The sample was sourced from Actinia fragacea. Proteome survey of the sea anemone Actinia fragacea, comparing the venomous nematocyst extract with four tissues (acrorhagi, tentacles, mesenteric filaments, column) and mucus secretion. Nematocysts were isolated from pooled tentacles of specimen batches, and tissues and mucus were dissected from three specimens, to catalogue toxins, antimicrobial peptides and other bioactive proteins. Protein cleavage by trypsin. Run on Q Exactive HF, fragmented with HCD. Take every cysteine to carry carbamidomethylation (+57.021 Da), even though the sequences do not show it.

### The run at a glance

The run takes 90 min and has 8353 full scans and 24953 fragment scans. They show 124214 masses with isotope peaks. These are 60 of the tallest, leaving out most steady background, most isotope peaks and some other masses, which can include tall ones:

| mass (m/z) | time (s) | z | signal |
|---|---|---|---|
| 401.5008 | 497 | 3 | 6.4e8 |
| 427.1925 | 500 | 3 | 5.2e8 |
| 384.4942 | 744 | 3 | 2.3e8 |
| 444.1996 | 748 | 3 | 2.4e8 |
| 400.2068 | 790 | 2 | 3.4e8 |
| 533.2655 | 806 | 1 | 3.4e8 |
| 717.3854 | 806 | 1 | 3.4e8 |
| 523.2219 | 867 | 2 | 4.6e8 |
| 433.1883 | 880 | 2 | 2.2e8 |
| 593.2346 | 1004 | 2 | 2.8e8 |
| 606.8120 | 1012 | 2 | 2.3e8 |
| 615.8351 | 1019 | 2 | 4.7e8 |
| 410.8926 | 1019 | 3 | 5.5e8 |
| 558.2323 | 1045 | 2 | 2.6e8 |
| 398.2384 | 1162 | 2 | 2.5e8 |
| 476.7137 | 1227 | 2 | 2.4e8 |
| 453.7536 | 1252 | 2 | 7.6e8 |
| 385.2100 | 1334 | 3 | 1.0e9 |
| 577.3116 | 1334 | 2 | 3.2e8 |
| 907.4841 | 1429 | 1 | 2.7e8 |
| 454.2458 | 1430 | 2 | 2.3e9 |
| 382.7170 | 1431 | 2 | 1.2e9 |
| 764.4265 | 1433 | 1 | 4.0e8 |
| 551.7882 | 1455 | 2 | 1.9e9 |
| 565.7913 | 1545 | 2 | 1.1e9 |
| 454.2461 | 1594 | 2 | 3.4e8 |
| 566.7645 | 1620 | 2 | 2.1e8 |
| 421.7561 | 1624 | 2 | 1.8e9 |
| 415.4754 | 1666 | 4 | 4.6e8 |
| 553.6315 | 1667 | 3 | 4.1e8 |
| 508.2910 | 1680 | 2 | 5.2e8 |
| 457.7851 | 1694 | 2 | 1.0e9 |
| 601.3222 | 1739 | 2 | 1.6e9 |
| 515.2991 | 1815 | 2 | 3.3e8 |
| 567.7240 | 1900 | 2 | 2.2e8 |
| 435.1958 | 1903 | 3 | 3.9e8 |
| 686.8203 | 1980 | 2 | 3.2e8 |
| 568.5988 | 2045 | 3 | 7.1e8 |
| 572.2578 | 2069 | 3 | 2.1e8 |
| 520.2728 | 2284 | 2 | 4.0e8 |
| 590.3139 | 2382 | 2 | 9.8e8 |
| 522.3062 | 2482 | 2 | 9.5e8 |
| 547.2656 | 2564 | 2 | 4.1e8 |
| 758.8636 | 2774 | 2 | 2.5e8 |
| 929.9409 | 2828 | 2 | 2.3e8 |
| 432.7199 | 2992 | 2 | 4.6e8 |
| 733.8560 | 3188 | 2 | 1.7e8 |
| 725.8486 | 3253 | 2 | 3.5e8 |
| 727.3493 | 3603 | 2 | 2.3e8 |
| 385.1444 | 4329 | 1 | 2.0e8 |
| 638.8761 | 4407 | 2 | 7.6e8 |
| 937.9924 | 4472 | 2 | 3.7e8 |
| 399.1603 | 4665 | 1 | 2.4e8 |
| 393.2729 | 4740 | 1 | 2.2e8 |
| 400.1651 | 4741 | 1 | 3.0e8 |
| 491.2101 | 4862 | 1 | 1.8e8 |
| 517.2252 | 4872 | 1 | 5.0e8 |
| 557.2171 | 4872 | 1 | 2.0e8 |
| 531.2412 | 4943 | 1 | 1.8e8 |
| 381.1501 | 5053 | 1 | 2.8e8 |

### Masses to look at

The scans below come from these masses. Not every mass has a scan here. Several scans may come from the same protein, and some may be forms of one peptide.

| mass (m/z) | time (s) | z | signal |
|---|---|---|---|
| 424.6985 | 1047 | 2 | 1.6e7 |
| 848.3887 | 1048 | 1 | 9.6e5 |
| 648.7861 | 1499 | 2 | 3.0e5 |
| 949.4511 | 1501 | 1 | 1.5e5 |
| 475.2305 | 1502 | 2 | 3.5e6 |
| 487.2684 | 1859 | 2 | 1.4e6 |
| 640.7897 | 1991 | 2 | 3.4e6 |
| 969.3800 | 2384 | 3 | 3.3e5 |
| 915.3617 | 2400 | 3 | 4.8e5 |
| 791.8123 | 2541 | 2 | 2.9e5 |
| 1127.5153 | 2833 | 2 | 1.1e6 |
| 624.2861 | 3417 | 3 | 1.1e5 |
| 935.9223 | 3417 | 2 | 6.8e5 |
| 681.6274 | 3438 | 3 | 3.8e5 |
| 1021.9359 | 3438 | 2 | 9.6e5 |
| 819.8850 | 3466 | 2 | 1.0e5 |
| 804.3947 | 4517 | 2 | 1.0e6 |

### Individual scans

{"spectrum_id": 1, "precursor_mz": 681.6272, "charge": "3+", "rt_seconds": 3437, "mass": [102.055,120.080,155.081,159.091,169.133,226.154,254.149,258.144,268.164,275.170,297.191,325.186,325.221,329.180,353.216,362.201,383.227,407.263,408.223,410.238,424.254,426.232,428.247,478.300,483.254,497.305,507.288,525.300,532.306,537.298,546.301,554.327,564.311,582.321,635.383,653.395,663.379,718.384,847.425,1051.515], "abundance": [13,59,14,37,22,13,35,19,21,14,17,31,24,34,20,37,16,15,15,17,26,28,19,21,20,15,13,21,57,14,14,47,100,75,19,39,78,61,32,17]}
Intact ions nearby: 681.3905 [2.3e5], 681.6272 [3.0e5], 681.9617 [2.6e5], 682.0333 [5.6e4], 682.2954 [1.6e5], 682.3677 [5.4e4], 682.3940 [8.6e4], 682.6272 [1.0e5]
Peptide call: GSENSIEDCGFEWGISGAK
Posterior probability: 0.90
Protein: a variant or close relative of LOW QUALITY PROTEIN: scavenger receptor cysteine-rich domain superfamily protein-like (LOC116287676, A0A6P8H440, Actinia tenebrosa)
Peaks accounted for:
| m/z | ion |
|---|---|
| 275.170 | y3+ |
| 362.201 | y4+ |
| 532.306 | y6+ |
| 718.384 | y7+ |
| 847.425 | y8+ |
| 1051.515 | y10+ |
| 258.144 | y3-NH3+ |
| 329.180 | internal-ISGA |
| 102.055 | imm. E |
| 120.080 | imm. F |
| 159.091 | imm. W |

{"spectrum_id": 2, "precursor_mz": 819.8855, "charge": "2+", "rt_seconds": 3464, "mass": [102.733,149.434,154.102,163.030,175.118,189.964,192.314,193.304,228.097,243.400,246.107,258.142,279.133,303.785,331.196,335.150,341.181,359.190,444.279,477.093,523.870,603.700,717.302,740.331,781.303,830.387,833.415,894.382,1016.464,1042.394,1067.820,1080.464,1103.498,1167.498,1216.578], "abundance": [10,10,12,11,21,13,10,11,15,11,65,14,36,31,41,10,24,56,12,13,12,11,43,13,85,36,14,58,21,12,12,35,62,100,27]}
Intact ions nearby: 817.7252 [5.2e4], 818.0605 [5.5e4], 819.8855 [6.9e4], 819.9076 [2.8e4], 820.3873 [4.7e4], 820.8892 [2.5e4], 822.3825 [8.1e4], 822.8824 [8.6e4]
Peptide call: TSGLISWLGNM(ox)QCR
Posterior probability: 0.99
Protein: a variant or close relative of LOW QUALITY PROTEIN: scavenger receptor cysteine-rich domain superfamily protein-like (LOC116287676, A0A6P8H440, Actinia tenebrosa)
Peaks accounted for:
| m/z | ion |
|---|---|
| 175.118 | y1+ |
| 335.150 | y2+ |
| 781.303 | y6+ |
| 894.382 | y7+ |
| 1080.464 | y8+ |
| 1167.498 | y9+ |
| 246.107 | b3+ |
| 359.190 | b4+ |
| 717.302 | y6-CH4SO+ |
| 830.387 | y7-CH4SO+ |
| 1016.464 | y8-CH4SO+ |
| 1103.498 | y9-CH4SO+ |
| 1216.578 | y10-CH4SO+ |
| 228.097 | b3-H2O+ |
| 341.181 | b4-H2O+ |
| 331.196 | a4+ |
| 258.142 | internal-SGL |

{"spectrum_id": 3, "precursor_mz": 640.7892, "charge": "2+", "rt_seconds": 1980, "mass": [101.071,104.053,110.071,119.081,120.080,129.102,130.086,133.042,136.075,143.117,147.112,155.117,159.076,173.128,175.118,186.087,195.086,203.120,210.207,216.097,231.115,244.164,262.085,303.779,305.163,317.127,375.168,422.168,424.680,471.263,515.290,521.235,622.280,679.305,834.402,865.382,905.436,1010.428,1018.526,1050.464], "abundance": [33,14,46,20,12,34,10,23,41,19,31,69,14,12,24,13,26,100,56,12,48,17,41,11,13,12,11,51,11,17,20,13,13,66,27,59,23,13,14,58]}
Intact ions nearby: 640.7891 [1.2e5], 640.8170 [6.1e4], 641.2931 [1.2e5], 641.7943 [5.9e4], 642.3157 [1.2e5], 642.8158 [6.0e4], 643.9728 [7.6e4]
Peptide call: VMGQWGTVCDK
Posterior probability: 0.99
Protein: a variant or close relative of LOW QUALITY PROTEIN: scavenger receptor cysteine-rich domain superfamily protein-like (LOC116287676, A0A6P8H440, Actinia tenebrosa)
Peaks accounted for:
| m/z | ion |
|---|---|
| 147.112 | y1+ |
| 422.168 | y3+ |
| 521.235 | y4+ |
| 622.280 | y5+ |
| 679.305 | y6+ |
| 865.382 | y7+ |
| 1050.464 | y9+ |
| 231.115 | b2+ |
| 129.102 | y1-H2O+ |
| 130.086 | y1-NH3+ |
| 424.680 | y7-NH3++ |
| 203.120 | a2+ |
| 159.076 | internal-GT |
| 186.087 | internal-GQ |
| 317.127 | internal-MGQ |
| 101.071 | imm. Q |
| 104.053 | imm. M |
| 133.042 | imm. C(cam) |

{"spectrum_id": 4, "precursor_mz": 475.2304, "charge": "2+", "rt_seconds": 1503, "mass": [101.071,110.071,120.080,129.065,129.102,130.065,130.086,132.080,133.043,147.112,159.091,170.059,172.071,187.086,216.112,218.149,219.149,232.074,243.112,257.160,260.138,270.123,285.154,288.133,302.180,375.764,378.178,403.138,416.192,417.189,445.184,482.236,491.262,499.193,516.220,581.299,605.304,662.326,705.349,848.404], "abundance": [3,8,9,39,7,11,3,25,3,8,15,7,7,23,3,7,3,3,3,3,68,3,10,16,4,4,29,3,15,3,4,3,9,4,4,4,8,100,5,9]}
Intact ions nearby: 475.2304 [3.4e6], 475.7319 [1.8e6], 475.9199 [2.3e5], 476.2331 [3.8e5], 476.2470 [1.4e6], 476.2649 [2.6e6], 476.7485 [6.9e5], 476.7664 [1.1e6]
Peptide call: TWGNICAK
Posterior probability: 0.99
Protein: a variant or close relative of LOW QUALITY PROTEIN: scavenger receptor cysteine-rich domain superfamily protein-like (LOC116287676, A0A6P8H440, Actinia tenebrosa)
Peaks accounted for:
| m/z | ion |
|---|---|
| 147.112 | y1+ |
| 218.149 | y2+ |
| 378.178 | y3+ |
| 491.262 | y4+ |
| 605.304 | y5+ |
| 662.326 | y6+ |
| 848.404 | y7+ |
| 288.133 | b2+ |
| 129.102 | y1-H2O+ |
| 130.086 | y1-NH3+ |
| 416.192 | y7-NH3++ |
| 270.123 | b2-H2O+ |
| 260.138 | a2+ |
| 172.071 | internal-GN |
| 232.074 | internal-CA |
| 285.154 | internal-GNI |
| 445.184 | internal-GNIC |
| 133.043 | imm. C(cam) |
| 159.091 | imm. W |

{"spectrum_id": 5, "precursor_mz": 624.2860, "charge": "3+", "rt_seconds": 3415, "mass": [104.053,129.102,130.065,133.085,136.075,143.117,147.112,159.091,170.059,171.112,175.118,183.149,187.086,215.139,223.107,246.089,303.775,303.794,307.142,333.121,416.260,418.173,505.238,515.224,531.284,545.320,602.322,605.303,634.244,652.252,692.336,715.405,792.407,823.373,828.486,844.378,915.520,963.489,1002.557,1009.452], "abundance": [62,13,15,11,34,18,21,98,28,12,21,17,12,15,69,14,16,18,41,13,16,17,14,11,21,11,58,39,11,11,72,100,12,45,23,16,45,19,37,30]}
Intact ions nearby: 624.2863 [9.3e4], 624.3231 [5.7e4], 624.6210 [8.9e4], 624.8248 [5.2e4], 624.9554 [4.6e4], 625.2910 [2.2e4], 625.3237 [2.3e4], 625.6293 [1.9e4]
Peptide call: SYGEGTGPIWMSGLQCK
Posterior probability: 0.90
Protein: a variant or close relative of LOW QUALITY PROTEIN: scavenger receptor cysteine-rich domain superfamily protein-like (LOC116287676, A0A6P8H440, Actinia tenebrosa)
Peaks accounted for:
| m/z | ion |
|---|---|
| 147.112 | y1+ |
| 307.142 | y2+ |
| 605.303 | y5+ |
| 692.336 | y6+ |
| 823.373 | y7+ |
| 1009.452 | y8+ |
| 652.252 | b7+ |
| 129.102 | y1-H2O+ |
| 418.173 | y3-NH3+ |
| 634.244 | b7-H2O+ |
| 844.378 | b9-H2O+ |
| 223.107 | a2+ |
| 143.117 | internal-GL-CO |
| 171.112 | internal-GL |
| 104.053 | imm. M |
| 136.075 | imm. Y |
| 159.091 | imm. W |

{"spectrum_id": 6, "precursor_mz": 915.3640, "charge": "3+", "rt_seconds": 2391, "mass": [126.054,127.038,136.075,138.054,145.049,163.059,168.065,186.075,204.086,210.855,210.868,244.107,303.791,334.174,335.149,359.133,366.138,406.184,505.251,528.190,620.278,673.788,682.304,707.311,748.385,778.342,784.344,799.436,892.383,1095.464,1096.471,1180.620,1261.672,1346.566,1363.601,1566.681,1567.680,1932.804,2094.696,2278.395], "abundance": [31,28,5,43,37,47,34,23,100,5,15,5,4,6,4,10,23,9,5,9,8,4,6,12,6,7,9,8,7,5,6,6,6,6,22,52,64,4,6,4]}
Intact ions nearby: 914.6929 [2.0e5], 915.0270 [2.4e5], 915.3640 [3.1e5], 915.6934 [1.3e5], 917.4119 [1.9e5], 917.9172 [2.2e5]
Peptide call: GWDIN(HexNAc2Hex6)ASDVACR via the M+2 peak
Posterior probability: 0.90
Protein: LOW QUALITY PROTEIN: scavenger receptor cysteine-rich domain superfamily protein-like (LOC116287676, A0A6P8H440, Actinia tenebrosa)
Peaks accounted for:
| m/z | ion |
|---|---|
| 335.149 | y2+ |
| 406.184 | y3+ |
| 505.251 | y4+ |
| 620.278 | y5+ |
| 707.311 | y6+ |
| 778.342 | y7+ |
| 892.383 | y8+ |
| 244.107 | b2+ |
| 359.133 | b3+ |
| 138.054 | oxonium HexNAc fragment |
| 168.065 | oxonium HexNAc-2H2O |
| 186.075 | oxonium HexNAc-H2O |
| 204.086 | oxonium HexNAc |
| 366.138 | oxonium HexHexNAc |
| 528.190 | oxonium Hex2HexNAc |
| 682.304 | Y0++ |
| 1363.601 | Y0+ |
| 1566.681 | Y1+ |
| 1567.680 | Y1+ isotope |

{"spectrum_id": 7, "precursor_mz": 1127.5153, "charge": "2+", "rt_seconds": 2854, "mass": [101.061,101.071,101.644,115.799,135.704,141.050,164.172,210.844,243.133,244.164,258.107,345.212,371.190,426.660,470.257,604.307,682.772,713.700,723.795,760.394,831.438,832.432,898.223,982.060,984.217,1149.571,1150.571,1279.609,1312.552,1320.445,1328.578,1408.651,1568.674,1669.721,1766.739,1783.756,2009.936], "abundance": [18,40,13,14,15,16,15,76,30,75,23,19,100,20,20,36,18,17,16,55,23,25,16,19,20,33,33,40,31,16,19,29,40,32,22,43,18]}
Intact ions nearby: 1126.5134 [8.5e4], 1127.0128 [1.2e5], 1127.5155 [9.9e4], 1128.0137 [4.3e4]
Peptide call: LEQVNTCEGDNYAGVVCTPK
Posterior probability: 0.90
Protein: a variant or close relative of LOW QUALITY PROTEIN: scavenger receptor cysteine-rich domain superfamily protein-like (LOC116287676, A0A6P8H440, Actinia tenebrosa)
Peaks accounted for:
| m/z | ion |
|---|---|
| 244.164 | y2+ |
| 345.212 | y3+ |
| 604.307 | y5+ |
| 760.394 | y7+ |
| 831.438 | y8+ |
| 243.133 | b2+ |
| 371.190 | b3+ |
| 470.257 | b4+ |
| 1766.739 | y16-H2O+ |
| 101.071 | imm. Q |

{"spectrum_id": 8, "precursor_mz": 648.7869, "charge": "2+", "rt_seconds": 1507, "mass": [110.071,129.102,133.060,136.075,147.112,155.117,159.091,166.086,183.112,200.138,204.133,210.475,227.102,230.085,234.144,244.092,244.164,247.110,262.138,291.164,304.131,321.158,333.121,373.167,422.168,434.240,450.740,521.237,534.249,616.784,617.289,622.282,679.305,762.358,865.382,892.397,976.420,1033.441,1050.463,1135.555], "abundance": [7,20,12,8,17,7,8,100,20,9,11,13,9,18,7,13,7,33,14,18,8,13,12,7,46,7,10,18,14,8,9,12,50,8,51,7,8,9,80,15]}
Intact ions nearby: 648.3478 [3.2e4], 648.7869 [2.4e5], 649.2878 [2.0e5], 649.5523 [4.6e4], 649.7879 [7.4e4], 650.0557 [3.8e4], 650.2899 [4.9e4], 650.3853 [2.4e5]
Against scan 3, this peptide measures about 16.00 Da heavier. The peaks in common include that scan's y1+, y3+, y4+, y5+, y6+, y7+ and y9+. Shifted by that mass: that scan's b2+ to 247.110.
Peptide call: VM(ox)GQWGTVCDK
Posterior probability: 0.99
Protein: a variant or close relative of LOW QUALITY PROTEIN: scavenger receptor cysteine-rich domain superfamily protein-like (LOC116287676, A0A6P8H440, Actinia tenebrosa)
Peaks accounted for:
| m/z | ion |
|---|---|
| 147.112 | y1+ |
| 262.138 | y2+ |
| 422.168 | y3+ |
| 521.237 | y4+ |
| 622.282 | y5+ |
| 679.305 | y6+ |
| 865.382 | y7+ |
| 1050.463 | y9+ |
| 247.110 | b2+ |
| 304.131 | b3+ |
| 129.102 | y1-H2O+ |
| 976.420 | y8-NH3+ |
| 1033.441 | y9-NH3+ |
| 183.112 | b2-CH4SO+ |
| 616.784 | parent-CH4SO++ |
| 333.121 | internal-M(ox)GQ |
| 159.091 | imm. W |
| 617.289 | parent-CH4SO++ isotope |

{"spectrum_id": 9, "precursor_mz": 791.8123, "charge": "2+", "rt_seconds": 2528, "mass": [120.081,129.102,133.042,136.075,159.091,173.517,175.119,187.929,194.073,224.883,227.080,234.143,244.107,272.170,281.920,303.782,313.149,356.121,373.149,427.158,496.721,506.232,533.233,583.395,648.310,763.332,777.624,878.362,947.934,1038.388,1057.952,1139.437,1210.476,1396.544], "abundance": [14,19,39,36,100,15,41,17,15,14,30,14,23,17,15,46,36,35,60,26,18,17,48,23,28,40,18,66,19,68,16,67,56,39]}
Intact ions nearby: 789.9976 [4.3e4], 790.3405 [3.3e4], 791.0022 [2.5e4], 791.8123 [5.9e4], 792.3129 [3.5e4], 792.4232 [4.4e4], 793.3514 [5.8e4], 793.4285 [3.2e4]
Peptide call: WGEATCN(deam)DDNMLR
Posterior probability: 0.99
Protein: a variant or close relative of LOW QUALITY PROTEIN: scavenger receptor cysteine-rich domain superfamily protein-like (LOC116287676, A0A6P8H440, Actinia tenebrosa)
Peaks accounted for:
| m/z | ion |
|---|---|
| 175.119 | y1+ |
| 648.310 | y5+ |
| 763.332 | y6+ |
| 878.362 | y7+ |
| 1038.388 | y8+ |
| 1139.437 | y9+ |
| 1210.476 | y10+ |
| 1396.544 | y12+ |
| 244.107 | b2+ |
| 373.149 | b3+ |
| 133.042 | imm. C(cam) |
| 159.091 | imm. W |

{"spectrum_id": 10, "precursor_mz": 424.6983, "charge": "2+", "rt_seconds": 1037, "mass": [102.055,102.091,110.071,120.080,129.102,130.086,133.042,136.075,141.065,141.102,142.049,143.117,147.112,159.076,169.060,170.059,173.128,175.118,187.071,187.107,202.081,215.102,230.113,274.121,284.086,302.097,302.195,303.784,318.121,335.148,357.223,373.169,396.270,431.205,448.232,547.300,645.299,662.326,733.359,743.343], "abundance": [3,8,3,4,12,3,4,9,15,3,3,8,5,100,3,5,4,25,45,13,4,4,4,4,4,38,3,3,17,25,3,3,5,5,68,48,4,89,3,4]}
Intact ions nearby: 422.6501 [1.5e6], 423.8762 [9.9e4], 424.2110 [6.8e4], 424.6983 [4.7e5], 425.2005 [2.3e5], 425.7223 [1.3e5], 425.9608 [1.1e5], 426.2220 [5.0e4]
Peptide call: DADVICR
Posterior probability: 0.99
Protein: a variant or close relative of LOW QUALITY PROTEIN: scavenger receptor cysteine-rich domain superfamily protein-like (LOC116287676, A0A6P8H440, Actinia tenebrosa)
Peaks accounted for:
| m/z | ion |
|---|---|
| 175.118 | y1+ |
| 335.148 | y2+ |
| 448.232 | y3+ |
| 547.300 | y4+ |
| 662.326 | y5+ |
| 733.359 | y6+ |
| 187.071 | b2+ |
| 302.097 | b3+ |
| 318.121 | y2-NH3+ |
| 431.205 | y3-NH3+ |
| 645.299 | y5-NH3+ |
| 169.060 | b2-H2O+ |
| 284.086 | b3-H2O+ |
| 159.076 | a2+ |
| 187.107 | internal-DV-CO |
| 215.102 | internal-DV |
| 274.121 | internal-IC |
| 133.042 | imm. C(cam) |

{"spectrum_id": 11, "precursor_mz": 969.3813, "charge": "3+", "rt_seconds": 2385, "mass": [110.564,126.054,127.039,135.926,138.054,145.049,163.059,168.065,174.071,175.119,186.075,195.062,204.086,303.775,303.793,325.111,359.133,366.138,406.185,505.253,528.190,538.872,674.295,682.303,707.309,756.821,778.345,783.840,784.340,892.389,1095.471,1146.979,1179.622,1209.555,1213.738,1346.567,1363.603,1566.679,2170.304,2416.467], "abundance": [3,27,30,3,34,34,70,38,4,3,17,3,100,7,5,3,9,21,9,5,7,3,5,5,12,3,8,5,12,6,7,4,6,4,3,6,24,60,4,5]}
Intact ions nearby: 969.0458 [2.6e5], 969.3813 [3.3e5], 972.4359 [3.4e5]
Peptide call: GWDIN(HexNAc2Hex7)ASDVACR via the M+2 peak
Posterior probability: 0.90
Protein: LOW QUALITY PROTEIN: scavenger receptor cysteine-rich domain superfamily protein-like (LOC116287676, A0A6P8H440, Actinia tenebrosa)
Peaks accounted for:
| m/z | ion |
|---|---|
| 175.119 | y1+ |
| 406.185 | y3+ |
| 505.253 | y4+ |
| 707.309 | y6+ |
| 778.345 | y7+ |
| 892.389 | y8+ |
| 359.133 | b3+ |
| 138.054 | oxonium HexNAc fragment |
| 168.065 | oxonium HexNAc-2H2O |
| 186.075 | oxonium HexNAc-H2O |
| 204.086 | oxonium HexNAc |
| 366.138 | oxonium HexHexNAc |
| 528.190 | oxonium Hex2HexNAc |
| 682.303 | Y0++ |
| 783.840 | Y1++ |
| 1363.603 | Y0+ |
| 1566.679 | Y1+ |
| 784.340 | Y1++ isotope |

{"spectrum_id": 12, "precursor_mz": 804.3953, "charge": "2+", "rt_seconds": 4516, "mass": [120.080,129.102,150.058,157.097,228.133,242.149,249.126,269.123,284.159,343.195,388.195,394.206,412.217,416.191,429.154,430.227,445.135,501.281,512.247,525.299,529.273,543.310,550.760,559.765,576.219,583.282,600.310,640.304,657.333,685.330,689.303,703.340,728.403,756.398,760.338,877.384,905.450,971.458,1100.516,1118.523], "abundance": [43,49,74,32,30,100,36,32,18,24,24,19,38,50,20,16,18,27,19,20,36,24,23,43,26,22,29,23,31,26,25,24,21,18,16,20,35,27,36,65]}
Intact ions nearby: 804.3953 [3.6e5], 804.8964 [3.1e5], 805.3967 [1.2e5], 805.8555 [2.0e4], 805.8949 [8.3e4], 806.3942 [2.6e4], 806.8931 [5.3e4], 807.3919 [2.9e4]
Peptide call: VQTLTCPGNFIAGVM
Posterior probability: 0.95
Protein: a variant or close relative of LOW QUALITY PROTEIN: scavenger receptor cysteine-rich domain superfamily protein-like (LOC116287676, A0A6P8H440, Actinia tenebrosa)
Peaks accounted for:
| m/z | ion |
|---|---|
| 150.058 | y1+ |
| 249.126 | y2+ |
| 905.450 | y9+ |
| 228.133 | b2+ |
| 543.310 | b5+ |
| 703.340 | b6+ |
| 971.458 | b9+ |
| 1118.523 | b10+ |
| 525.299 | b5-H2O+ |
| 685.330 | b6-H2O+ |
| 1100.516 | b10-H2O+ |
| 242.149 | internal-IAG |
| 269.123 | internal-PGN |
| 343.195 | internal-QTL |
| 416.191 | internal-PGNF |
| 429.154 | internal-CPGN |
| 529.273 | internal-PGNFI |
| 600.310 | internal-PGNFIA |
| 120.080 | imm. F |

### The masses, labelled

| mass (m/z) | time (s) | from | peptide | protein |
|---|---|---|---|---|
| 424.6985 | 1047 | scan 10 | DADVICR | a variant or close relative of LOW QUALITY PROTEIN: scavenger receptor cysteine-rich domain superfamily protein-like (A0A6P8H440) |
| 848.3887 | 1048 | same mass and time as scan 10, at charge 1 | DADVICR | a variant or close relative of LOW QUALITY PROTEIN: scavenger receptor cysteine-rich domain superfamily protein-like (A0A6P8H440) |
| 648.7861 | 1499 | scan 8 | VM(ox)GQWGTVCDK | a variant or close relative of LOW QUALITY PROTEIN: scavenger receptor cysteine-rich domain superfamily protein-like (A0A6P8H440) |
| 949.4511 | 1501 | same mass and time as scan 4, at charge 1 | TWGNICAK | a variant or close relative of LOW QUALITY PROTEIN: scavenger receptor cysteine-rich domain superfamily protein-like (A0A6P8H440) |
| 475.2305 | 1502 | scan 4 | TWGNICAK | a variant or close relative of LOW QUALITY PROTEIN: scavenger receptor cysteine-rich domain superfamily protein-like (A0A6P8H440) |
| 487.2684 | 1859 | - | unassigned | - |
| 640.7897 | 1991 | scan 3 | VMGQWGTVCDK | a variant or close relative of LOW QUALITY PROTEIN: scavenger receptor cysteine-rich domain superfamily protein-like (A0A6P8H440) |
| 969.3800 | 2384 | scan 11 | GWDIN(HexNAc2Hex7)ASDVACR via the M+2 peak | LOW QUALITY PROTEIN: scavenger receptor cysteine-rich domain superfamily protein-like (A0A6P8H440) |
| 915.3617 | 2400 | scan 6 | GWDIN(HexNAc2Hex6)ASDVACR via the M+2 peak | LOW QUALITY PROTEIN: scavenger receptor cysteine-rich domain superfamily protein-like (A0A6P8H440) |
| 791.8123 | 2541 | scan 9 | WGEATCN(deam)DDNMLR | a variant or close relative of LOW QUALITY PROTEIN: scavenger receptor cysteine-rich domain superfamily protein-like (A0A6P8H440) |
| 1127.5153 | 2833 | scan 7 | LEQVNTCEGDNYAGVVCTPK | a variant or close relative of LOW QUALITY PROTEIN: scavenger receptor cysteine-rich domain superfamily protein-like (A0A6P8H440) |
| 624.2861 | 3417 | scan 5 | SYGEGTGPIWMSGLQCK | a variant or close relative of LOW QUALITY PROTEIN: scavenger receptor cysteine-rich domain superfamily protein-like (A0A6P8H440) |
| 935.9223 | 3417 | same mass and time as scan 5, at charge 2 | SYGEGTGPIWMSGLQCK | a variant or close relative of LOW QUALITY PROTEIN: scavenger receptor cysteine-rich domain superfamily protein-like (A0A6P8H440) |
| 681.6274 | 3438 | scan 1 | GSENSIEDCGFEWGISGAK | a variant or close relative of LOW QUALITY PROTEIN: scavenger receptor cysteine-rich domain superfamily protein-like (A0A6P8H440) |
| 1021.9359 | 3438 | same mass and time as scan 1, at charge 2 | GSENSIEDCGFEWGISGAK | a variant or close relative of LOW QUALITY PROTEIN: scavenger receptor cysteine-rich domain superfamily protein-like (A0A6P8H440) |
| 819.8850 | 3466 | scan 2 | TSGLISWLGNM(ox)QCR | a variant or close relative of LOW QUALITY PROTEIN: scavenger receptor cysteine-rich domain superfamily protein-like (A0A6P8H440) |
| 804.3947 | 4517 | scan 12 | VQTLTCPGNFIAGVM | a variant or close relative of LOW QUALITY PROTEIN: scavenger receptor cysteine-rich domain superfamily protein-like (A0A6P8H440) |

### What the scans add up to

- Scans 1, 2, 3, 4, 5, 6, 7, 8, 9, 10, 11 and 12: 10 peptides of LOW QUALITY PROTEIN: scavenger receptor cysteine-rich domain superfamily protein-like (LOC116287676, A0A6P8H440, Actinia tenebrosa) or of its close relatives.